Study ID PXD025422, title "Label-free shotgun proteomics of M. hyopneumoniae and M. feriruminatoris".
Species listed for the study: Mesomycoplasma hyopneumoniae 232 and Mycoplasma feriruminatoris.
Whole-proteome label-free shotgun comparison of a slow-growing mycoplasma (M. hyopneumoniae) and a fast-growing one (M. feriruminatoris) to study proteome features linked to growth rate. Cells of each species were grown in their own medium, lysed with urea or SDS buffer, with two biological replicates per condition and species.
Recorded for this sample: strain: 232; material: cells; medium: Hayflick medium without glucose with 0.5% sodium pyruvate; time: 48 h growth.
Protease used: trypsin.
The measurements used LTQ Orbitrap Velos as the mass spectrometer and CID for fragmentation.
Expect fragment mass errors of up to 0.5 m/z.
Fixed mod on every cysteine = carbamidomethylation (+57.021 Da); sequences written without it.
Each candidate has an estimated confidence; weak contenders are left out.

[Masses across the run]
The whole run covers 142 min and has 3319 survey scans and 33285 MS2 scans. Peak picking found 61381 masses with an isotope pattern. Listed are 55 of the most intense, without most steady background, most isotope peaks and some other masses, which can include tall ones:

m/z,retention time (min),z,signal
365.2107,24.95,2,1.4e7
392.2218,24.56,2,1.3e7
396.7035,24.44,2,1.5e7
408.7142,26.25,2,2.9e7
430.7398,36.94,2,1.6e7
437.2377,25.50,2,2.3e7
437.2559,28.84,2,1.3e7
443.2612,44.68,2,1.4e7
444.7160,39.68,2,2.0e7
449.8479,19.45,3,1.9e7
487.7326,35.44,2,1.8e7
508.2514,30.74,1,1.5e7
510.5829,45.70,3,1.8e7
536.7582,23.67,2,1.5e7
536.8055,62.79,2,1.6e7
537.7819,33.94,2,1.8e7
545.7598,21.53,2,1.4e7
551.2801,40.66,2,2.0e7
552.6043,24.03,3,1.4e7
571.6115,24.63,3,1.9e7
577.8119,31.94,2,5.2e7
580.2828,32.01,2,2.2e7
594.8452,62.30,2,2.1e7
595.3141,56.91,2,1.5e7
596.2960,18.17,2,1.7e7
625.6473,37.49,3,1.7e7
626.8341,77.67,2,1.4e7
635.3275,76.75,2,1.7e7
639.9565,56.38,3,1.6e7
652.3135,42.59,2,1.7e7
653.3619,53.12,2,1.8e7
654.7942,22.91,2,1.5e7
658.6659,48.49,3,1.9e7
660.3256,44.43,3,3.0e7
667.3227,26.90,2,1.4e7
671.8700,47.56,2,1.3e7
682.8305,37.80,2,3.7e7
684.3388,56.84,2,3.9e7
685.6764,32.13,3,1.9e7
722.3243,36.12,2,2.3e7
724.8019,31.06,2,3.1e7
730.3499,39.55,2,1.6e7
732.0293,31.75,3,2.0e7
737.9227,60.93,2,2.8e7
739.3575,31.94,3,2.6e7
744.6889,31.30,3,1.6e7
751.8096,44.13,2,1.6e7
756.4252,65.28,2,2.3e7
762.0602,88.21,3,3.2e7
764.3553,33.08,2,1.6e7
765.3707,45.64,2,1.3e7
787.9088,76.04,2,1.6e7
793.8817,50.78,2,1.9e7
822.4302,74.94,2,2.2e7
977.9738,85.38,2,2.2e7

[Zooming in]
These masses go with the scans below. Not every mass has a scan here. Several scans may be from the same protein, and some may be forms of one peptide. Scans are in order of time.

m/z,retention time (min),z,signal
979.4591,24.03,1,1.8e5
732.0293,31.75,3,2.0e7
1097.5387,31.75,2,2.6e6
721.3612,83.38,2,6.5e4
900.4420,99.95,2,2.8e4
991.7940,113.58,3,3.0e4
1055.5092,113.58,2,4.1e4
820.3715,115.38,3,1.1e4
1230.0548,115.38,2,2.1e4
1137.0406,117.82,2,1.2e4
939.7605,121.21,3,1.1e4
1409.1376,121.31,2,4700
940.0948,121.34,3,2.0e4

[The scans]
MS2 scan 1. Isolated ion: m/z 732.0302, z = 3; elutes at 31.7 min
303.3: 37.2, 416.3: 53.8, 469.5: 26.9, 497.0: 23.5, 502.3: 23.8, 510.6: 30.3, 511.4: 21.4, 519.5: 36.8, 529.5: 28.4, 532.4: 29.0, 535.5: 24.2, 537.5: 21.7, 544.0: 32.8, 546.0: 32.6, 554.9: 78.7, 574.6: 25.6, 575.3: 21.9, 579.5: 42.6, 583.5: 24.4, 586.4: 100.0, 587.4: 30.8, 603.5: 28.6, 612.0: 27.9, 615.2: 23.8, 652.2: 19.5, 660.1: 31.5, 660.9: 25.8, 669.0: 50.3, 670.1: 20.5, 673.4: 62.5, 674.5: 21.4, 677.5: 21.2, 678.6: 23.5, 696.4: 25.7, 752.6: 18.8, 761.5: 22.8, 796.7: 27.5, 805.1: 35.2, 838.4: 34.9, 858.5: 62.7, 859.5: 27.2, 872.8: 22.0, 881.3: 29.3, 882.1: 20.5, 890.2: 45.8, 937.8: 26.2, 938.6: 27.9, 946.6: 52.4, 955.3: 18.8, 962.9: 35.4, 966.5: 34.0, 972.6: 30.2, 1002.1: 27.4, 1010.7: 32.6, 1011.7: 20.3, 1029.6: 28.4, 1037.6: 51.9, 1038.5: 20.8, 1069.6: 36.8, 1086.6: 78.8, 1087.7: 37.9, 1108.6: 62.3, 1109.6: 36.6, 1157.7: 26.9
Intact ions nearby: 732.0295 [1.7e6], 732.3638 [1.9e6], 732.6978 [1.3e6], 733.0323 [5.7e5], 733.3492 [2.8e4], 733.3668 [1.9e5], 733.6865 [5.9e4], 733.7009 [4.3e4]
Suggested sequence: GNVSSHQQQAAGGNQGSGLIQR [very strong, 99%]
Fragment matches:
303.3: 37.2 <y2>, 416.3: 53.8 <y3>, 469.5: 26.9 <unknown>, 497.0: 23.5 <unknown>, 502.3: 23.8 <unknown>, 510.6: 30.3 <unknown>, 511.4: 21.4 <unknown>, 519.5: 36.8 <b10^2+>, 529.5: 28.4 <y4>, 532.4: 29.0 <unknown>, 535.5: 24.2 <unknown>, 537.5: 21.7 <unknown>, 544.0: 32.8 <y11^2+>, 546.0: 32.6 <unknown>, 554.9: 78.7 <b11^2+>, 574.6: 25.6 <unknown>, 575.3: 21.9 <unknown>, 579.5: 42.6 <y12^2+>, 583.5: 24.4 <b12^2+>, 586.4: 100.0 <y5>, 587.4: 30.8 <y5 13C>, 603.5: 28.6 <unknown>, 612.0: 27.9 <b13^2+>, 615.2: 23.8 <y13^2+>, 652.2: 19.5 <unknown>, 660.1: 31.5 <unknown>, 660.9: 25.8 <unknown>, 669.0: 50.3 <b14^2+>, 670.1: 20.5 <unknown>, 673.4: 62.5 <y6>, 674.5: 21.4 <y6 13C>, 677.5: 21.2 <unknown>, 678.6: 23.5 <unknown>, 696.4: 25.7 <unknown>, 752.6: 18.8 <unknown>, 761.5: 22.8 <b16^2+>, 796.7: 27.5 <unknown>, 805.1: 35.2 <b17^2+>, 838.4: 34.9 <b8>, 858.5: 62.7 <y8>, 859.5: 27.2 <y8 13C>, 872.8: 22.0 <unknown>, 881.3: 29.3 <unknown>, 882.1: 20.5 <unknown>, 890.2: 45.8 <b19^2+>, 937.8: 26.2 <unknown>, 938.6: 27.9 <unknown>, 946.6: 52.4 <b20^2+>, 955.3: 18.8 <unknown>, 962.9: 35.4 <y19^2+>, 966.5: 34.0 <b9>, 972.6: 30.2 <y9>, 1002.1: 27.4 <unknown>, 1010.7: 32.6 <b21^2+>, 1011.7: 20.3 <unknown>, 1029.6: 28.4 <y10>, 1037.6: 51.9 <b10>, 1038.5: 20.8 <b10 13C>, 1069.6: 36.8 <unknown>, 1086.6: 78.8 <y11>, 1087.7: 37.9 <y11 13C>, 1108.6: 62.3 <b11>, 1109.6: 36.6 <b11 13C>, 1157.7: 26.9 <y12>

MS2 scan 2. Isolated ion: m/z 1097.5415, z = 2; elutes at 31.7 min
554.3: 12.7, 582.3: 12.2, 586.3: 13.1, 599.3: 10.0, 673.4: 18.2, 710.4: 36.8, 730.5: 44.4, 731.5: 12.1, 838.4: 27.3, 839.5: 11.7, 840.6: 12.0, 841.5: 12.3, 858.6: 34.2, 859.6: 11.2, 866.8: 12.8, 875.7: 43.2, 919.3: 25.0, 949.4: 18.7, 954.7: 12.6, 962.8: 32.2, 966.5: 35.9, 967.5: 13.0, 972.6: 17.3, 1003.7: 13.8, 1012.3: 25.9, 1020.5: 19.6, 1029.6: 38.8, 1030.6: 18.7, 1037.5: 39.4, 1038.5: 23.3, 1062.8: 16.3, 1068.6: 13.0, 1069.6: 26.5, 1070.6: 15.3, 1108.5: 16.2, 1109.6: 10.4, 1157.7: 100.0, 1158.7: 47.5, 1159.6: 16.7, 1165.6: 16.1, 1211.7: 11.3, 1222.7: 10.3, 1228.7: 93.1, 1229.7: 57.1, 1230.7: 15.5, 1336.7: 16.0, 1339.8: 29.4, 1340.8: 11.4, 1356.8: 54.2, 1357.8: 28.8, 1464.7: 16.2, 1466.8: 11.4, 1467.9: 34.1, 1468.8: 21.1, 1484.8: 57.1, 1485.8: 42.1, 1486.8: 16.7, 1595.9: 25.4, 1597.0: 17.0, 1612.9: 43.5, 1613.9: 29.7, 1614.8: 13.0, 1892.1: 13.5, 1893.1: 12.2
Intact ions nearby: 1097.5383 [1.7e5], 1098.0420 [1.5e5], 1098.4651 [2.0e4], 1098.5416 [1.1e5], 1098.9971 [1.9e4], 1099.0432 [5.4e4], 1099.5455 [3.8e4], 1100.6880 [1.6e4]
The same neutral mass as scan 1, at another charge and at about the same time. Recurring here: that scan's b11, y5, y6, y8, y9, y10, y12 and y19^2+.
Suggested sequence: GNVSSHQQQAAGGNQGSGLIQR [very strong, 99%]
Fragment matches:
554.3: 12.7 <a6>, 582.3: 12.2 <b6>, 586.3: 13.1 <y5>, 599.3: 10.0 <unknown>, 673.4: 18.2 <y6>, 710.4: 36.8 <b7>, 730.5: 44.4 <y7>, 731.5: 12.1 <y7 13C>, 838.4: 27.3 <b8>, 839.5: 11.7 <b8 13C>, 840.6: 12.0 <y8-18>, 841.5: 12.3 <y8-17>, 858.6: 34.2 <y8>, 859.6: 11.2 <y8 13C>, 866.8: 12.8 <unknown>, 875.7: 43.2 <y17^2+>, 919.3: 25.0 <y18^2+>, 949.4: 18.7 <b9-17>, 954.7: 12.6 <y9-18>, 962.8: 32.2 <y19^2+>, 966.5: 35.9 <b9>, 967.5: 13.0 <b9 13C>, 972.6: 17.3 <y9>, 1003.7: 13.8 <unknown>, 1012.3: 25.9 <y20^2+>, 1020.5: 19.6 <b10-17>, 1029.6: 38.8 <y10>, 1030.6: 18.7 <y10 13C>, 1037.5: 39.4 <b10>, 1038.5: 23.3 <b10 13C>, 1062.8: 16.3 <unknown>, 1068.6: 13.0 <y11-18>, 1069.6: 26.5 <unknown>, 1070.6: 15.3 <unknown>, 1108.5: 16.2 <b11>, 1109.6: 10.4 <b11 13C>, 1157.7: 100.0 <y12>, 1158.7: 47.5 <y12 13C>, 1159.6: 16.7 <unknown>, 1165.6: 16.1 <b12>, 1211.7: 11.3 <y13-17>, 1222.7: 10.3 <b13>, 1228.7: 93.1 <y13>, 1229.7: 57.1 <y13 13C>, 1230.7: 15.5 <unknown>, 1336.7: 16.0 <b14>, 1339.8: 29.4 <y14-17>, 1340.8: 11.4 <y14-17 13C>, 1356.8: 54.2 <y14>, 1357.8: 28.8 <y14 13C>, 1464.7: 16.2 <b15>, 1466.8: 11.4 <y15-18>, 1467.9: 34.1 <unknown>, 1468.8: 21.1 <unknown>, 1484.8: 57.1 <y15>, 1485.8: 42.1 <y15 13C>, 1486.8: 16.7 <unknown>, 1595.9: 25.4 <y16-17>, 1597.0: 17.0 <y16-17 13C>, 1612.9: 43.5 <y16>, 1613.9: 29.7 <y16 13C>, 1614.8: 13.0 <unknown>, 1892.1: 13.5 <b20>, 1893.1: 12.2 <b20 13C>

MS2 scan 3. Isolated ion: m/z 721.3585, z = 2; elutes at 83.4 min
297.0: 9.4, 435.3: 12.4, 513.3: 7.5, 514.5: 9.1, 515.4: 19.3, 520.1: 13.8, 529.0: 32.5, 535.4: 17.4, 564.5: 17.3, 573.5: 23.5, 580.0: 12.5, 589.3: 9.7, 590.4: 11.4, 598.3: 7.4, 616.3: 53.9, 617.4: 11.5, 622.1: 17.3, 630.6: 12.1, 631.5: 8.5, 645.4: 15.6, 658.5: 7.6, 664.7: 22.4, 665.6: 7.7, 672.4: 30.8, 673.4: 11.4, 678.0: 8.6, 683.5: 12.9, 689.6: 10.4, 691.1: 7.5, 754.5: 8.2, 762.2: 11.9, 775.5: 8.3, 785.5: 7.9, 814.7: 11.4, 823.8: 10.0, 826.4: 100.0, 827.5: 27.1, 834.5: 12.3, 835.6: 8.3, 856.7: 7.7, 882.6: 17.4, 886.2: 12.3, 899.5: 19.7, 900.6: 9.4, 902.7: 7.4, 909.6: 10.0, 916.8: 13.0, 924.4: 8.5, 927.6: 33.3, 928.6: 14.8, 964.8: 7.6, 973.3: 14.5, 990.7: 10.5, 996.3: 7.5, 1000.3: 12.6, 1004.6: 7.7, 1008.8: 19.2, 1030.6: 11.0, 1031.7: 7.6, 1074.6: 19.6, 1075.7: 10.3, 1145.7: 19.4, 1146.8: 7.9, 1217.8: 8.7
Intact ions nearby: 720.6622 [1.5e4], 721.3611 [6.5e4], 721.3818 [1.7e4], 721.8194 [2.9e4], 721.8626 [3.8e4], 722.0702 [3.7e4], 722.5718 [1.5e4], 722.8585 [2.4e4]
Suggested sequence: RLMNTPITFADY [very strong, 98%]
Fragment matches:
297.0: 9.4 <y2>, 435.3: 12.4 <unknown>, 513.3: 7.5 <unknown>, 514.5: 9.1 <unknown>, 515.4: 19.3 <b4 or y4>, 520.1: 13.8 <unknown>, 529.0: 32.5 <b9-18^2+>, 535.4: 17.4 <unknown>, 564.5: 17.3 <unknown>, 573.5: 23.5 <b10^2+>, 580.0: 12.5 <unknown>, 589.3: 9.7 <unknown>, 590.4: 11.4 <unknown>, 598.3: 7.4 <unknown>, 616.3: 53.9 <y5 or b5>, 617.4: 11.5 <unknown>, 622.1: 17.3 <unknown>, 630.6: 12.1 <unknown>, 631.5: 8.5 <unknown>, 645.4: 15.6 <unknown>, 658.5: 7.6 <unknown>, 664.7: 22.4 <unknown>, 665.6: 7.7 <unknown>, 672.4: 30.8 <unknown>, 673.4: 11.4 <unknown>, 678.0: 8.6 <unknown>, 683.5: 12.9 <unknown>, 689.6: 10.4 <unknown>, 691.1: 7.5 <unknown>, 754.5: 8.2 <unknown>, 762.2: 11.9 <unknown>, 775.5: 8.3 <unknown>, 785.5: 7.9 <unknown>, 814.7: 11.4 <unknown>, 823.8: 10.0 <unknown>, 826.4: 100.0 <y7>, 827.5: 27.1 <y7 13C>, 834.5: 12.3 <unknown>, 835.6: 8.3 <unknown>, 856.7: 7.7 <unknown>, 882.6: 17.4 <unknown>, 886.2: 12.3 <unknown>, 899.5: 19.7 <a8>, 900.6: 9.4 <unknown>, 902.7: 7.4 <unknown>, 909.6: 10.0 <unknown>, 916.8: 13.0 <unknown>, 924.4: 8.5 <unknown>, 927.6: 33.3 <y8 or b8>, 928.6: 14.8 <unknown>, 964.8: 7.6 <unknown>, 973.3: 14.5 <unknown>, 990.7: 10.5 <unknown>, 996.3: 7.5 <unknown>, 1000.3: 12.6 <unknown>, 1004.6: 7.7 <unknown>, 1008.8: 19.2 <unknown>, 1030.6: 11.0 <unknown>, 1031.7: 7.6 <unknown>, 1074.6: 19.6 <b9>, 1075.7: 10.3 <b9 13C>, 1145.7: 19.4 <b10>, 1146.8: 7.9 <b10 13C>, 1217.8: 8.7 <unknown>

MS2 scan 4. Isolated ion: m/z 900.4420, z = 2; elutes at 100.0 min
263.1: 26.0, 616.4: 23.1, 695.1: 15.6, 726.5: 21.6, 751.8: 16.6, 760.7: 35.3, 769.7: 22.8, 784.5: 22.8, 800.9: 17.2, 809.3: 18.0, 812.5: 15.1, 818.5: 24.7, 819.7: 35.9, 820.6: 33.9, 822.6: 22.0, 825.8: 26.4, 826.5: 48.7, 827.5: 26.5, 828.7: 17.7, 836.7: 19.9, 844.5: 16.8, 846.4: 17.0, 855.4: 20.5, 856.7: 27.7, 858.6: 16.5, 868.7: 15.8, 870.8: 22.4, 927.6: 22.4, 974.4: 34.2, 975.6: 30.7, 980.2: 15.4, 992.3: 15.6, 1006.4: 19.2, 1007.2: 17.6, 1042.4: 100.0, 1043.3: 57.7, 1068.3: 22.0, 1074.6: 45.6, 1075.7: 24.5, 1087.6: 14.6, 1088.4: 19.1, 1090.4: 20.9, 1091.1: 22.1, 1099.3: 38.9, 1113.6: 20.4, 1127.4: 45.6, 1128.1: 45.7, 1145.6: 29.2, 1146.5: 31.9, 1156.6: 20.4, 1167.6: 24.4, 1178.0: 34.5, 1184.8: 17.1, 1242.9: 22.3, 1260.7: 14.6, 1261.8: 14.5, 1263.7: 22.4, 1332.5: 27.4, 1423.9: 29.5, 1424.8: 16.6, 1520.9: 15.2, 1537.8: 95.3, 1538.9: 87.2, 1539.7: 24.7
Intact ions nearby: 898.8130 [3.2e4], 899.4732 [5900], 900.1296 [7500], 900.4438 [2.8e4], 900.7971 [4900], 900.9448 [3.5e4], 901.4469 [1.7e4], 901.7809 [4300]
Suggested sequence: RLMNTPITFADYNPF [very strong, 99%]
Fragment matches:
263.1: 26.0 <y2>, 616.4: 23.1 <b5>, 695.1: 15.6 <unknown>, 726.5: 21.6 <y6>, 751.8: 16.6 <unknown>, 760.7: 35.3 <unknown>, 769.7: 22.8 <unknown>, 784.5: 22.8 <unknown>, 800.9: 17.2 <unknown>, 809.3: 18.0 <unknown>, 812.5: 15.1 <unknown>, 818.5: 24.7 <unknown>, 819.7: 35.9 <unknown>, 820.6: 33.9 <unknown>, 822.6: 22.0 <unknown>, 825.8: 26.4 <unknown>, 826.5: 48.7 <b7>, 827.5: 26.5 <b7 13C>, 828.7: 17.7 <unknown>, 836.7: 19.9 <unknown>, 844.5: 16.8 <unknown>, 846.4: 17.0 <unknown>, 855.4: 20.5 <y7-18>, 856.7: 27.7 <unknown>, 858.6: 16.5 <unknown>, 868.7: 15.8 <unknown>, 870.8: 22.4 <unknown>, 927.6: 22.4 <b8>, 974.4: 34.2 <y8>, 975.6: 30.7 <unknown>, 980.2: 15.4 <unknown>, 992.3: 15.6 <unknown>, 1006.4: 19.2 <unknown>, 1007.2: 17.6 <unknown>, 1042.4: 100.0 <unknown>, 1043.3: 57.7 <unknown>, 1068.3: 22.0 <unknown>, 1074.6: 45.6 <b9>, 1075.7: 24.5 <b9 13C>, 1087.6: 14.6 <y9>, 1088.4: 19.1 <unknown>, 1090.4: 20.9 <unknown>, 1091.1: 22.1 <unknown>, 1099.3: 38.9 <unknown>, 1113.6: 20.4 <unknown>, 1127.4: 45.6 <unknown>, 1128.1: 45.7 <unknown>, 1145.6: 29.2 <b10>, 1146.5: 31.9 <unknown>, 1156.6: 20.4 <unknown>, 1167.6: 24.4 <y10-17>, 1178.0: 34.5 <unknown>, 1184.8: 17.1 <unknown>, 1242.9: 22.3 <unknown>, 1260.7: 14.6 <b11>, 1261.8: 14.5 <b11 13C>, 1263.7: 22.4 <unknown>, 1332.5: 27.4 <unknown>, 1423.9: 29.5 <b12>, 1424.8: 16.6 <b12 13C>, 1520.9: 15.2 <unknown>, 1537.8: 95.3 <b13>, 1538.9: 87.2 <b13 13C>, 1539.7: 24.7 <unknown>

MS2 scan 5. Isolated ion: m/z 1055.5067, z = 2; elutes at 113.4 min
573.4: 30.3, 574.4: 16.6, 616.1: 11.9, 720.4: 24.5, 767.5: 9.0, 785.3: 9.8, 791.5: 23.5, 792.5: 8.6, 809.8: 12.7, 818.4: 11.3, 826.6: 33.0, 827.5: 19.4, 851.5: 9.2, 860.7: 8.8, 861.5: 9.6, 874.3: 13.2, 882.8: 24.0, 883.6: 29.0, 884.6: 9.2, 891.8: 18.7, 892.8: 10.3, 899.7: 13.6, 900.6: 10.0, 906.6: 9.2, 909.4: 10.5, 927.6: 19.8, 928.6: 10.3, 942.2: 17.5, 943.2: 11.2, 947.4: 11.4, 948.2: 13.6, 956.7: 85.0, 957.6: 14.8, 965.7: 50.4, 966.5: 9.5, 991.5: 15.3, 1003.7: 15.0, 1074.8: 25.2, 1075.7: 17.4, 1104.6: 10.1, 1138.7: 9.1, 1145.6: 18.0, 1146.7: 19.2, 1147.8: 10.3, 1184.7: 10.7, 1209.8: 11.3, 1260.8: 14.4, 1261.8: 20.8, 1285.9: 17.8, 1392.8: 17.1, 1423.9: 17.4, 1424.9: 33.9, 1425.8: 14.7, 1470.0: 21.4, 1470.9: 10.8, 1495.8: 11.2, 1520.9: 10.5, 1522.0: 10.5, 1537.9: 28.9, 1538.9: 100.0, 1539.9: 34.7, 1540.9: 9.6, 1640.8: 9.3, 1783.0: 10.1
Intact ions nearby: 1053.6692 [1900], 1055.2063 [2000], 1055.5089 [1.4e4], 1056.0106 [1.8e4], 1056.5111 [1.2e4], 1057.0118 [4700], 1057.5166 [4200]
Against scan 4, the neutral mass is about 310.13 Da heavier. Shared peaks include that scan's b7, b8, b9, b10, b11, b12 and b13. Shifted by that mass: that scan's y2 to 573.4 (y4 here).
Suggested sequence: RLMNTPITFADYNPFFY [very strong, 99%]
Fragment matches:
573.4: 30.3 <y4>, 574.4: 16.6 <unknown>, 616.1: 11.9 <unknown>, 720.4: 24.5 <unknown>, 767.5: 9.0 <unknown>, 785.3: 9.8 <unknown>, 791.5: 23.5 <unknown>, 792.5: 8.6 <unknown>, 809.8: 12.7 <unknown>, 818.4: 11.3 <unknown>, 826.6: 33.0 <b7>, 827.5: 19.4 <b7 13C>, 851.5: 9.2 <unknown>, 860.7: 8.8 <unknown>, 861.5: 9.6 <unknown>, 874.3: 13.2 <unknown>, 882.8: 24.0 <unknown>, 883.6: 29.0 <unknown>, 884.6: 9.2 <unknown>, 891.8: 18.7 <unknown>, 892.8: 10.3 <unknown>, 899.7: 13.6 <unknown>, 900.6: 10.0 <unknown>, 906.6: 9.2 <unknown>, 909.4: 10.5 <unknown>, 927.6: 19.8 <b8>, 928.6: 10.3 <b8 13C>, 942.2: 17.5 <unknown>, 943.2: 11.2 <unknown>, 947.4: 11.4 <unknown>, 948.2: 13.6 <unknown>, 956.7: 85.0 <unknown>, 957.6: 14.8 <unknown>, 965.7: 50.4 <y7>, 966.5: 9.5 <unknown>, 991.5: 15.3 <unknown>, 1003.7: 15.0 <unknown>, 1074.8: 25.2 <b9>, 1075.7: 17.4 <b9 13C>, 1104.6: 10.1 <unknown>, 1138.7: 9.1 <unknown>, 1145.6: 18.0 <b10>, 1146.7: 19.2 <unknown>, 1147.8: 10.3 <unknown>, 1184.7: 10.7 <unknown>, 1209.8: 11.3 <unknown>, 1260.8: 14.4 <b11>, 1261.8: 20.8 <unknown>, 1285.9: 17.8 <unknown>, 1392.8: 17.1 <unknown>, 1423.9: 17.4 <b12>, 1424.9: 33.9 <unknown>, 1425.8: 14.7 <unknown>, 1470.0: 21.4 <unknown>, 1470.9: 10.8 <unknown>, 1495.8: 11.2 <unknown>, 1520.9: 10.5 <b13-17>, 1522.0: 10.5 <b13-17 13C>, 1537.9: 28.9 <b13>, 1538.9: 100.0 <unknown>, 1539.9: 34.7 <unknown>, 1540.9: 9.6 <unknown>, 1640.8: 9.3 <unknown>, 1783.0: 10.1 <unknown>

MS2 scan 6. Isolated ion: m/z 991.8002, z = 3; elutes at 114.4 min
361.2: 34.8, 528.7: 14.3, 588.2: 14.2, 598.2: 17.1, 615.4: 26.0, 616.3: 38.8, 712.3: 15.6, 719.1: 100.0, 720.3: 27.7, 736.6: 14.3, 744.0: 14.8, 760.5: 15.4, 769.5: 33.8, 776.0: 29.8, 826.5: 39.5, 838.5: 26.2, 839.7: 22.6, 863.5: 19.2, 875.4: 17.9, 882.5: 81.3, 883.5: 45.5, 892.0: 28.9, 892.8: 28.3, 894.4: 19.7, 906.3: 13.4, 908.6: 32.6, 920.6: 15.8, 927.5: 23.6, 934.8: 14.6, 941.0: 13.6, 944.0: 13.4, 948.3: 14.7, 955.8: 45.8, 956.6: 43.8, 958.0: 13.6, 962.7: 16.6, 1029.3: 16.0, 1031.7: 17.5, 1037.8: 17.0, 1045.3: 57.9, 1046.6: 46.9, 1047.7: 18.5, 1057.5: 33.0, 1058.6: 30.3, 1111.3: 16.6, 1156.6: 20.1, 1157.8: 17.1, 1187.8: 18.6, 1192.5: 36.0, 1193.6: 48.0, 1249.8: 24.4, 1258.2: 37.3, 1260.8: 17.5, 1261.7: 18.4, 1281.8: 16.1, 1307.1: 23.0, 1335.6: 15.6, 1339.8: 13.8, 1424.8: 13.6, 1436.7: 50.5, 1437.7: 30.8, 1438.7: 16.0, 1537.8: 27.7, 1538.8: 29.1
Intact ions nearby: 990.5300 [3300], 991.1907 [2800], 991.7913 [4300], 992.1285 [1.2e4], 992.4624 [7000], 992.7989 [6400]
Compared with scan 5, this peptide measures about 863.38 Da heavier. The two peak together, so the shorter may have broken off the longer in the ion source. Recurring here: that scan's b7, b8, b11 and b13. Shifted by that mass: that scan's y4 to 1436.7 (y10 here).
Suggested sequence: RLMNTPITFADYNPFFYYNEDWR [strong, 90%]
Fragment matches:
361.2: 34.8 <y2>, 528.7: 14.3 <unknown>, 588.2: 14.2 <unknown>, 598.2: 17.1 <unknown>, 615.4: 26.0 <unknown>, 616.3: 38.8 <b5>, 712.3: 15.6 <b12^2+>, 719.1: 100.0 <unknown>, 720.3: 27.7 <unknown>, 736.6: 14.3 <unknown>, 744.0: 14.8 <unknown>, 760.5: 15.4 <b13-18^2+>, 769.5: 33.8 <b13^2+>, 776.0: 29.8 <y11^2+>, 826.5: 39.5 <b7>, 838.5: 26.2 <unknown>, 839.7: 22.6 <unknown>, 863.5: 19.2 <unknown>, 875.4: 17.9 <unknown>, 882.5: 81.3 <y6>, 883.5: 45.5 <y6 13C>, 892.0: 28.9 <unknown>, 892.8: 28.3 <unknown>, 894.4: 19.7 <unknown>, 906.3: 13.4 <unknown>, 908.6: 32.6 <unknown>, 920.6: 15.8 <unknown>, 927.5: 23.6 <b8>, 934.8: 14.6 <unknown>, 941.0: 13.6 <unknown>, 944.0: 13.4 <unknown>, 948.3: 14.7 <unknown>, 955.8: 45.8 <unknown>, 956.6: 43.8 <unknown>, 958.0: 13.6 <unknown>, 962.7: 16.6 <unknown>, 1029.3: 16.0 <unknown>, 1031.7: 17.5 <unknown>, 1037.8: 17.0 <unknown>, 1045.3: 57.9 <y7>, 1046.6: 46.9 <unknown>, 1047.7: 18.5 <unknown>, 1057.5: 33.0 <b9-17>, 1058.6: 30.3 <unknown>, 1111.3: 16.6 <unknown>, 1156.6: 20.1 <unknown>, 1157.8: 17.1 <unknown>, 1187.8: 18.6 <unknown>, 1192.5: 36.0 <y8>, 1193.6: 48.0 <unknown>, 1249.8: 24.4 <b20^2+>, 1258.2: 37.3 <unknown>, 1260.8: 17.5 <b11>, 1261.7: 18.4 <unknown>, 1281.8: 16.1 <unknown>, 1307.1: 23.0 <b21^2+>, 1335.6: 15.6 <unknown>, 1339.8: 13.8 <unknown>, 1424.8: 13.6 <unknown>, 1436.7: 50.5 <y10>, 1437.7: 30.8 <y10 13C>, 1438.7: 16.0 <unknown>, 1537.8: 27.7 <b13>, 1538.8: 29.1 <b13 13C>

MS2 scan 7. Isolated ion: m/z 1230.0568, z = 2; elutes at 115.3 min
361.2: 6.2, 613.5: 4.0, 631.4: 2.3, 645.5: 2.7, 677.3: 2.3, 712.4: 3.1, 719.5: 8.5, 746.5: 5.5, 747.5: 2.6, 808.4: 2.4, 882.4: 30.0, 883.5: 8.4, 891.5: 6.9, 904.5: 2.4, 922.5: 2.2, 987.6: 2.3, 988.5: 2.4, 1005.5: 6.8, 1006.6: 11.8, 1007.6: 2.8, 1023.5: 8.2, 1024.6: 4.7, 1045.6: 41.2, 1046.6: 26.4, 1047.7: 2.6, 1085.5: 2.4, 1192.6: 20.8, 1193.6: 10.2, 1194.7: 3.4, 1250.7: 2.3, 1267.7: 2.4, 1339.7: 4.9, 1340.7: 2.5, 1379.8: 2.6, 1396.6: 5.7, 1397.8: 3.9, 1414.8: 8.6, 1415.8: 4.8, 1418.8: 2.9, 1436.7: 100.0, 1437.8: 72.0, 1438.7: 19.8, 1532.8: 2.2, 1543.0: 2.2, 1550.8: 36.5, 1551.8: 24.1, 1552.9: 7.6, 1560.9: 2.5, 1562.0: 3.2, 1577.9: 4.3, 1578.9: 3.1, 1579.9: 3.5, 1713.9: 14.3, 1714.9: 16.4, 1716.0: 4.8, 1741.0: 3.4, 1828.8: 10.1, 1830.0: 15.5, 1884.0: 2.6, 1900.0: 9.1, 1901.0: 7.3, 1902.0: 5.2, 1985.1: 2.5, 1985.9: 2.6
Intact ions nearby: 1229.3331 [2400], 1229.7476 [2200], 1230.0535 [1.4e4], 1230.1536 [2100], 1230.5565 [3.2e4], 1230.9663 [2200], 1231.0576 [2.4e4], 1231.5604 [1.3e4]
Relative to scan 6, the neutral mass is about 514.28 Da lighter. Recurring here: scan 6's y2, y6, y7, y8 and y10. Moved by the same mass: scan 6's b11 to 746.5 (b7 here), b13 to 1023.5 (b9 here).
Suggested sequence: TPITFADYNPFFYYNEDWR [very strong, 99%]
Fragment matches:
361.2: 6.2 <y2>, 613.5: 4.0 <b6-18>, 631.4: 2.3 <b6>, 645.5: 2.7 <unknown>, 677.3: 2.3 <unknown>, 712.4: 3.1 <unknown>, 719.5: 8.5 <y5>, 746.5: 5.5 <b7>, 747.5: 2.6 <b7 13C>, 808.4: 2.4 <unknown>, 882.4: 30.0 <y6>, 883.5: 8.4 <y6 13C>, 891.5: 6.9 <b8-18>, 904.5: 2.4 <unknown>, 922.5: 2.2 <unknown>, 987.6: 2.3 <unknown>, 988.5: 2.4 <unknown>, 1005.5: 6.8 <b9-18>, 1006.6: 11.8 <b9-17>, 1007.6: 2.8 <b9-17 13C>, 1023.5: 8.2 <b9>, 1024.6: 4.7 <b9 13C>, 1045.6: 41.2 <y7>, 1046.6: 26.4 <y7 13C>, 1047.7: 2.6 <unknown>, 1085.5: 2.4 <unknown>, 1192.6: 20.8 <y8>, 1193.6: 10.2 <y8 13C>, 1194.7: 3.4 <unknown>, 1250.7: 2.3 <b11-17>, 1267.7: 2.4 <b11>, 1339.7: 4.9 <y9>, 1340.7: 2.5 <y9 13C>, 1379.8: 2.6 <unknown>, 1396.6: 5.7 <unknown>, 1397.8: 3.9 <unknown>, 1414.8: 8.6 <b12>, 1415.8: 4.8 <b12 13C>, 1418.8: 2.9 <y10-18>, 1436.7: 100.0 <y10>, 1437.8: 72.0 <y10 13C>, 1438.7: 19.8 <unknown>, 1532.8: 2.2 <y11-18>, 1543.0: 2.2 <unknown>, 1550.8: 36.5 <y11>, 1551.8: 24.1 <y11 13C>, 1552.9: 7.6 <unknown>, 1560.9: 2.5 <b13-17>, 1562.0: 3.2 <unknown>, 1577.9: 4.3 <b13>, 1578.9: 3.1 <b13 13C>, 1579.9: 3.5 <unknown>, 1713.9: 14.3 <y12>, 1714.9: 16.4 <y12 13C>, 1716.0: 4.8 <unknown>, 1741.0: 3.4 <b14>, 1828.8: 10.1 <y13>, 1830.0: 15.5 <unknown>, 1884.0: 2.6 <unknown>, 1900.0: 9.1 <y14>, 1901.0: 7.3 <y14 13C>, 1902.0: 5.2 <unknown>, 1985.1: 2.5 <unknown>, 1985.9: 2.6 <unknown>

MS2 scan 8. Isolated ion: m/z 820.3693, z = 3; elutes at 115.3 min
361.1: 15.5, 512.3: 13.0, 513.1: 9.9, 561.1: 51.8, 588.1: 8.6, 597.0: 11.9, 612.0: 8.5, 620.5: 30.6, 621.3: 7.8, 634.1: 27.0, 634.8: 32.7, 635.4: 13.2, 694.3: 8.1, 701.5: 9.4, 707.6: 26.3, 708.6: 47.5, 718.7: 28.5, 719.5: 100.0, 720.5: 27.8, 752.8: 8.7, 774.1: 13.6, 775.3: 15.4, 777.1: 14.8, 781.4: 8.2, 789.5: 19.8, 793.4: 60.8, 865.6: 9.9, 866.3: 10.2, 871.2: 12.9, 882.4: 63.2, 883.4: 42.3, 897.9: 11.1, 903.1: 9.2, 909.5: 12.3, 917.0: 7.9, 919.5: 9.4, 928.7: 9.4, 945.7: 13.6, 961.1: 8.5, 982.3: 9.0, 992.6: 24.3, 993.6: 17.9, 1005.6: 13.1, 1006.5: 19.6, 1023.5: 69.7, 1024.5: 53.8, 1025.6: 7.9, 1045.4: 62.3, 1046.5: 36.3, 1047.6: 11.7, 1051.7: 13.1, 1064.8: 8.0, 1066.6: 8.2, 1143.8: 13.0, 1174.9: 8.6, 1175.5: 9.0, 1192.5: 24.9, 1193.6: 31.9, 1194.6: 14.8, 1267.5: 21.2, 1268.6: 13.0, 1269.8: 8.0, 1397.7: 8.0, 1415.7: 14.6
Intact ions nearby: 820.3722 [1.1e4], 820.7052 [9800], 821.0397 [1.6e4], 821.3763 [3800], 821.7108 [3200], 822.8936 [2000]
The same neutral mass as scan 7, in a different charge state and at about the same time. Recurring here: that scan's b9, b11, y2, y6, y7 and y8.
Suggested sequence: TPITFADYNPFFYYNEDWR [strong, 90%]
Fragment matches:
361.1: 15.5 <y2>, 512.3: 13.0 <b9^2+>, 513.1: 9.9 <unknown>, 561.1: 51.8 <b10^2+>, 588.1: 8.6 <unknown>, 597.0: 11.9 <y8^2+>, 612.0: 8.5 <unknown>, 620.5: 30.6 <unknown>, 621.3: 7.8 <unknown>, 634.1: 27.0 <unknown>, 634.8: 32.7 <b11^2+>, 635.4: 13.2 <unknown>, 694.3: 8.1 <unknown>, 701.5: 9.4 <unknown>, 707.6: 26.3 <unknown>, 708.6: 47.5 <unknown>, 718.7: 28.5 <unknown>, 719.5: 100.0 <unknown>, 720.5: 27.8 <unknown>, 752.8: 8.7 <unknown>, 774.1: 13.6 <unknown>, 775.3: 15.4 <unknown>, 777.1: 14.8 <unknown>, 781.4: 8.2 <unknown>, 789.5: 19.8 <b13^2+>, 793.4: 60.8 <unknown>, 865.6: 9.9 <unknown>, 866.3: 10.2 <unknown>, 871.2: 12.9 <b14^2+>, 882.4: 63.2 <y6>, 883.4: 42.3 <y6 13C>, 897.9: 11.1 <unknown>, 903.1: 9.2 <unknown>, 909.5: 12.3 <b8>, 917.0: 7.9 <unknown>, 919.5: 9.4 <unknown>, 928.7: 9.4 <unknown>, 945.7: 13.6 <unknown>, 961.1: 8.5 <unknown>, 982.3: 9.0 <unknown>, 992.6: 24.3 <b16^2+>, 993.6: 17.9 <unknown>, 1005.6: 13.1 <unknown>, 1006.5: 19.6 <unknown>, 1023.5: 69.7 <b9>, 1024.5: 53.8 <b9 13C>, 1025.6: 7.9 <unknown>, 1045.4: 62.3 <y7>, 1046.5: 36.3 <y7 13C>, 1047.6: 11.7 <unknown>, 1051.7: 13.1 <unknown>, 1064.8: 8.0 <unknown>, 1066.6: 8.2 <unknown>, 1143.8: 13.0 <unknown>, 1174.9: 8.6 <unknown>, 1175.5: 9.0 <y8-17>, 1192.5: 24.9 <y8>, 1193.6: 31.9 <unknown>, 1194.6: 14.8 <unknown>, 1267.5: 21.2 <b11>, 1268.6: 13.0 <b11 13C>, 1269.8: 8.0 <unknown>, 1397.7: 8.0 <b12-17>, 1415.7: 14.6 <unknown>

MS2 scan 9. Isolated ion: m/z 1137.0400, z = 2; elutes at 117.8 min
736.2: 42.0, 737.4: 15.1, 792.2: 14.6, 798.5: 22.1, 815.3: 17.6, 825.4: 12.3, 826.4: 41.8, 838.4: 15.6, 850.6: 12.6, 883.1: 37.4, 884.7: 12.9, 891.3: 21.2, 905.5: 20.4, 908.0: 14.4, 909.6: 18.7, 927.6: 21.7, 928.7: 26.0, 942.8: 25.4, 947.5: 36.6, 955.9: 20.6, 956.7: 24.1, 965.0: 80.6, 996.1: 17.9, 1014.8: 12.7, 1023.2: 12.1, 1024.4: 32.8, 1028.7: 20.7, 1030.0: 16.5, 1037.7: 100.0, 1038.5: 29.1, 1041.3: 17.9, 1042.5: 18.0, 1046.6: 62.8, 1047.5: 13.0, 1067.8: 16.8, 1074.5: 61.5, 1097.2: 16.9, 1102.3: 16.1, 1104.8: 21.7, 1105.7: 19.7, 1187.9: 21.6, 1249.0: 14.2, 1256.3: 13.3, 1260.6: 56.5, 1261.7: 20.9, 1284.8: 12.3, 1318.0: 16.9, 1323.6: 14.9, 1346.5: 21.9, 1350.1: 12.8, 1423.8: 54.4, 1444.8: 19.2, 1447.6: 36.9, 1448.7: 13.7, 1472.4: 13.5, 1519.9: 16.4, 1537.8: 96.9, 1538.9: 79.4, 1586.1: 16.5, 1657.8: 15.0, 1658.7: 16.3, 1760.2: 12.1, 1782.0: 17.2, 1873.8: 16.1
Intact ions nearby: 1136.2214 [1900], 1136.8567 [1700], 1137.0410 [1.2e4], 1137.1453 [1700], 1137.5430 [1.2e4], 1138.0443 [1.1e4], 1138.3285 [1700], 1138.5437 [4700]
Relative to scan 5, this peptide measures about 163.07 Da heavier. Shared peaks include scan 5's b7, b8, b9, b11, b12 and b13. Moved by the same mass: scan 5's y4 to 736.2 (y5 here).
Suggested sequence: RLMNTPITFADYNPFFYY [very strong, 99%]
Fragment matches:
736.2: 42.0 <y5>, 737.4: 15.1 <y5 13C>, 792.2: 14.6 <unknown>, 798.5: 22.1 <a7>, 815.3: 17.6 <unknown>, 825.4: 12.3 <unknown>, 826.4: 41.8 <b7>, 838.4: 15.6 <unknown>, 850.6: 12.6 <unknown>, 883.1: 37.4 <unknown>, 884.7: 12.9 <unknown>, 891.3: 21.2 <unknown>, 905.5: 20.4 <unknown>, 908.0: 14.4 <unknown>, 909.6: 18.7 <unknown>, 927.6: 21.7 <b8>, 928.7: 26.0 <unknown>, 942.8: 25.4 <unknown>, 947.5: 36.6 <unknown>, 955.9: 20.6 <unknown>, 956.7: 24.1 <unknown>, 965.0: 80.6 <b16^2+>, 996.1: 17.9 <unknown>, 1014.8: 12.7 <unknown>, 1023.2: 12.1 <unknown>, 1024.4: 32.8 <unknown>, 1028.7: 20.7 <unknown>, 1030.0: 16.5 <unknown>, 1037.7: 100.0 <unknown>, 1038.5: 29.1 <unknown>, 1041.3: 17.9 <unknown>, 1042.5: 18.0 <unknown>, 1046.6: 62.8 <b17^2+ or a9>, 1047.5: 13.0 <unknown>, 1067.8: 16.8 <unknown>, 1074.5: 61.5 <b9>, 1097.2: 16.9 <unknown>, 1102.3: 16.1 <unknown>, 1104.8: 21.7 <unknown>, 1105.7: 19.7 <unknown>, 1187.9: 21.6 <unknown>, 1249.0: 14.2 <unknown>, 1256.3: 13.3 <unknown>, 1260.6: 56.5 <b11>, 1261.7: 20.9 <b11 13C>, 1284.8: 12.3 <unknown>, 1318.0: 16.9 <unknown>, 1323.6: 14.9 <unknown>, 1346.5: 21.9 <y10>, 1350.1: 12.8 <unknown>, 1423.8: 54.4 <b12>, 1444.8: 19.2 <unknown>, 1447.6: 36.9 <y11>, 1448.7: 13.7 <y11 13C>, 1472.4: 13.5 <unknown>, 1519.9: 16.4 <unknown>, 1537.8: 96.9 <b13>, 1538.9: 79.4 <b13 13C>, 1586.1: 16.5 <unknown>, 1657.8: 15.0 <y13>, 1658.7: 16.3 <y13 13C>, 1760.2: 12.1 <unknown>, 1782.0: 17.2 <unknown>, 1873.8: 16.1 <unknown>

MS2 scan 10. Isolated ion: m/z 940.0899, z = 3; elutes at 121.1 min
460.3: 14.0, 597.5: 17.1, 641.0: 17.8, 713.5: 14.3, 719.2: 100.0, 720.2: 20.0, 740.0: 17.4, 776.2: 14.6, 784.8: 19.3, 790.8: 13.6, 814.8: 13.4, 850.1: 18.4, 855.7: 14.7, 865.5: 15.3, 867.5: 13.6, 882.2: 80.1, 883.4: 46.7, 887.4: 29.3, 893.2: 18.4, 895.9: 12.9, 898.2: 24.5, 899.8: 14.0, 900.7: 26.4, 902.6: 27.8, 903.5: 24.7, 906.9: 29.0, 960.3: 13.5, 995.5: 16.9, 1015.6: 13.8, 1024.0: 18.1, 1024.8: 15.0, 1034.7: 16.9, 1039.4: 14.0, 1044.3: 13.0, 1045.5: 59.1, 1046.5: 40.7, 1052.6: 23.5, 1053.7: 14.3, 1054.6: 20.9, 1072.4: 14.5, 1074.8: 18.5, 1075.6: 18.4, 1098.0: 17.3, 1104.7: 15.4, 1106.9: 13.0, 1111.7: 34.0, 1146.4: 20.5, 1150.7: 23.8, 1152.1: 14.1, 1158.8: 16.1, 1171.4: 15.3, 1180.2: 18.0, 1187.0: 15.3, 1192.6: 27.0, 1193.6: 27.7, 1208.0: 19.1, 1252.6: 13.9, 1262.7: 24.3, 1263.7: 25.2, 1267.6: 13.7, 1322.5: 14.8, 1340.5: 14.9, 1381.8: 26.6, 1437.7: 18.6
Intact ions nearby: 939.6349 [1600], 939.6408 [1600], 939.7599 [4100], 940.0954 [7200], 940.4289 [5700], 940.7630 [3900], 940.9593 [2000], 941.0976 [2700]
Suggested sequence: LMNTPITFADYNPFFYYN[Deamidated]EDWR [strong, 85%]; none of these [very weak, 15%]
Fragment matches:
460.3: 14.0 <b4>, 597.5: 17.1 <y8^2+>, 641.0: 17.8 <unknown>, 713.5: 14.3 <unknown>, 719.2: 100.0 <y10^2+>, 720.2: 20.0 <unknown>, 740.0: 17.4 <b13^2+>, 776.2: 14.6 <unknown>, 784.8: 19.3 <unknown>, 790.8: 13.6 <unknown>, 814.8: 13.4 <unknown>, 850.1: 18.4 <unknown>, 855.7: 14.7 <unknown>, 865.5: 15.3 <y6-18>, 867.5: 13.6 <unknown>, 882.2: 80.1 <unknown>, 883.4: 46.7 <unknown>, 887.4: 29.3 <b15^2+>, 893.2: 18.4 <unknown>, 895.9: 12.9 <unknown>, 898.2: 24.5 <unknown>, 899.8: 14.0 <unknown>, 900.7: 26.4 <unknown>, 902.6: 27.8 <unknown>, 903.5: 24.7 <unknown>, 906.9: 29.0 <unknown>, 960.3: 13.5 <unknown>, 995.5: 16.9 <unknown>, 1015.6: 13.8 <unknown>, 1024.0: 18.1 <unknown>, 1024.8: 15.0 <unknown>, 1034.7: 16.9 <unknown>, 1039.4: 14.0 <unknown>, 1044.3: 13.0 <unknown>, 1045.5: 59.1 <unknown>, 1046.5: 40.7 <unknown>, 1052.6: 23.5 <unknown>, 1053.7: 14.3 <unknown>, 1054.6: 20.9 <unknown>, 1072.4: 14.5 <unknown>, 1074.8: 18.5 <unknown>, 1075.6: 18.4 <unknown>, 1098.0: 17.3 <unknown>, 1104.7: 15.4 <b10>, 1106.9: 13.0 <unknown>, 1111.7: 34.0 <unknown>, 1146.4: 20.5 <unknown>, 1150.7: 23.8 <unknown>, 1152.1: 14.1 <unknown>, 1158.8: 16.1 <unknown>, 1171.4: 15.3 <unknown>, 1180.2: 18.0 <y18^2+>, 1187.0: 15.3 <unknown>, 1192.6: 27.0 <unknown>, 1193.6: 27.7 <y8>, 1208.0: 19.1 <unknown>, 1252.6: 13.9 <unknown>, 1262.7: 24.3 <unknown>, 1263.7: 25.2 <unknown>, 1267.6: 13.7 <b11>, 1322.5: 14.8 <b21^2+ or y9-18>, 1340.5: 14.9 <y9>, 1381.8: 26.6 <b12>, 1437.7: 18.6 <y10>

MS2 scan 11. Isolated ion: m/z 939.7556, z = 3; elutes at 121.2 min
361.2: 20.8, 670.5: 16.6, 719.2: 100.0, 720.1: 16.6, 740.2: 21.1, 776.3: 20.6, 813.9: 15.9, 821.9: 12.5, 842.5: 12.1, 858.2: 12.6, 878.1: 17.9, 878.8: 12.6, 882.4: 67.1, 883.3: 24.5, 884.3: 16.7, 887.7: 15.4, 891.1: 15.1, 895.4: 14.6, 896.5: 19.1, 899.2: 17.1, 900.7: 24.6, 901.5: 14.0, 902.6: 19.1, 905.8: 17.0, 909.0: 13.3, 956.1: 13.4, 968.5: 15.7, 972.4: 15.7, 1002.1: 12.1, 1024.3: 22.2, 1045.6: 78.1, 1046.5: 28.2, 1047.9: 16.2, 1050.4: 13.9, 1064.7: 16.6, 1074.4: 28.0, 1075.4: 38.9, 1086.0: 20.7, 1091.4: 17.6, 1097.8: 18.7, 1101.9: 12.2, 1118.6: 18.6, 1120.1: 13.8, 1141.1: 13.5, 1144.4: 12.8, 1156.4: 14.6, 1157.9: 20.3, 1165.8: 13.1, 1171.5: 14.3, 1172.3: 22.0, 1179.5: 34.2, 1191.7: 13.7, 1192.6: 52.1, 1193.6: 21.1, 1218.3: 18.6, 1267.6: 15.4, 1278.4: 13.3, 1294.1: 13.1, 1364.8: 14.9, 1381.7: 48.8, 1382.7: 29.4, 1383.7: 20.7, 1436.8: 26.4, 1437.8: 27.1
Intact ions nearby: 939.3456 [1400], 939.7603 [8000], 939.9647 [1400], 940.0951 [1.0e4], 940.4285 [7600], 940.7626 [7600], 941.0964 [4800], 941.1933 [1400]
Relative to scan 10, this peptide measures about 1.00 Da lighter. Shared peaks include that scan's b11, b12 and b13^2+.
Suggested sequence: LMNTPITFADYNPFFYYNEDWR [strong, 90%]
Fragment matches:
361.2: 20.8 <y2>, 670.5: 16.6 <b6>, 719.2: 100.0 <y5 or y10^2+>, 720.1: 16.6 <unknown>, 740.2: 21.1 <b13^2+>, 776.3: 20.6 <y11^2+>, 813.9: 15.9 <unknown>, 821.9: 12.5 <unknown>, 842.5: 12.1 <unknown>, 858.2: 12.6 <unknown>, 878.1: 17.9 <b15-18^2+>, 878.8: 12.6 <unknown>, 882.4: 67.1 <y6>, 883.3: 24.5 <y6 13C>, 884.3: 16.7 <unknown>, 887.7: 15.4 <unknown>, 891.1: 15.1 <unknown>, 895.4: 14.6 <unknown>, 896.5: 19.1 <unknown>, 899.2: 17.1 <unknown>, 900.7: 24.6 <unknown>, 901.5: 14.0 <unknown>, 902.6: 19.1 <unknown>, 905.8: 17.0 <unknown>, 909.0: 13.3 <unknown>, 956.1: 13.4 <unknown>, 968.5: 15.7 <b16^2+>, 972.4: 15.7 <unknown>, 1002.1: 12.1 <unknown>, 1024.3: 22.2 <y15^2+>, 1045.6: 78.1 <y7>, 1046.5: 28.2 <y7 13C>, 1047.9: 16.2 <unknown>, 1050.4: 13.9 <b17^2+>, 1064.7: 16.6 <unknown>, 1074.4: 28.0 <unknown>, 1075.4: 38.9 <unknown>, 1086.0: 20.7 <unknown>, 1091.4: 17.6 <unknown>, 1097.8: 18.7 <unknown>, 1101.9: 12.2 <unknown>, 1118.6: 18.6 <unknown>, 1120.1: 13.8 <unknown>, 1141.1: 13.5 <unknown>, 1144.4: 12.8 <unknown>, 1156.4: 14.6 <unknown>, 1157.9: 20.3 <unknown>, 1165.8: 13.1 <unknown>, 1171.5: 14.3 <b19^2+>, 1172.3: 22.0 <unknown>, 1179.5: 34.2 <y18^2+>, 1191.7: 13.7 <unknown>, 1192.6: 52.1 <y8>, 1193.6: 21.1 <y8 13C>, 1218.3: 18.6 <unknown>, 1267.6: 15.4 <b11>, 1278.4: 13.3 <unknown>, 1294.1: 13.1 <unknown>, 1364.8: 14.9 <unknown>, 1381.7: 48.8 <b12>, 1382.7: 29.4 <b12 13C>, 1383.7: 20.7 <unknown>, 1436.8: 26.4 <y10>, 1437.8: 27.1 <y10 13C>

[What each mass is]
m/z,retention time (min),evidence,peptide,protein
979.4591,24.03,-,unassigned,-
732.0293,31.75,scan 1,GNVSSHQQQAAGGNQGSGLIQR,mhp493
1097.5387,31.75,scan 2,GNVSSHQQQAAGGNQGSGLIQR,mhp493
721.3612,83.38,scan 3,RLMNTPITFADY,mhp493
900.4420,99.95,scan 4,RLMNTPITFADYNPF,mhp493
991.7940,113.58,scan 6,RLMNTPITFADYNPFFYYNEDWR,mhp493
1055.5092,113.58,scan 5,RLMNTPITFADYNPFFY,mhp493
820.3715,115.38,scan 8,TPITFADYNPFFYYNEDWR,mhp493
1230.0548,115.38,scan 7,TPITFADYNPFFYYNEDWR,mhp493
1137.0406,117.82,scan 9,RLMNTPITFADYNPFFYY,mhp493
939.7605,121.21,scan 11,LMNTPITFADYNPFFYYNEDWR,mhp493
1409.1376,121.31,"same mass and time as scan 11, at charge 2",LMNTPITFADYNPFFYYNEDWR,mhp493
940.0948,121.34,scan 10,LMNTPITFADYNPFFYYN[Deamidated]EDWR,mhp493

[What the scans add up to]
- Scans 1, 2, 3, 4, 5, 6, 7, 8, 9, 10 and 11: 8 peptides of Uncharacterized protein (mhp493, Q600G2, Mesomycoplasma hyopneumoniae). These scans cover residues 1343-1365 and 1375-1396 of its 1879 residues.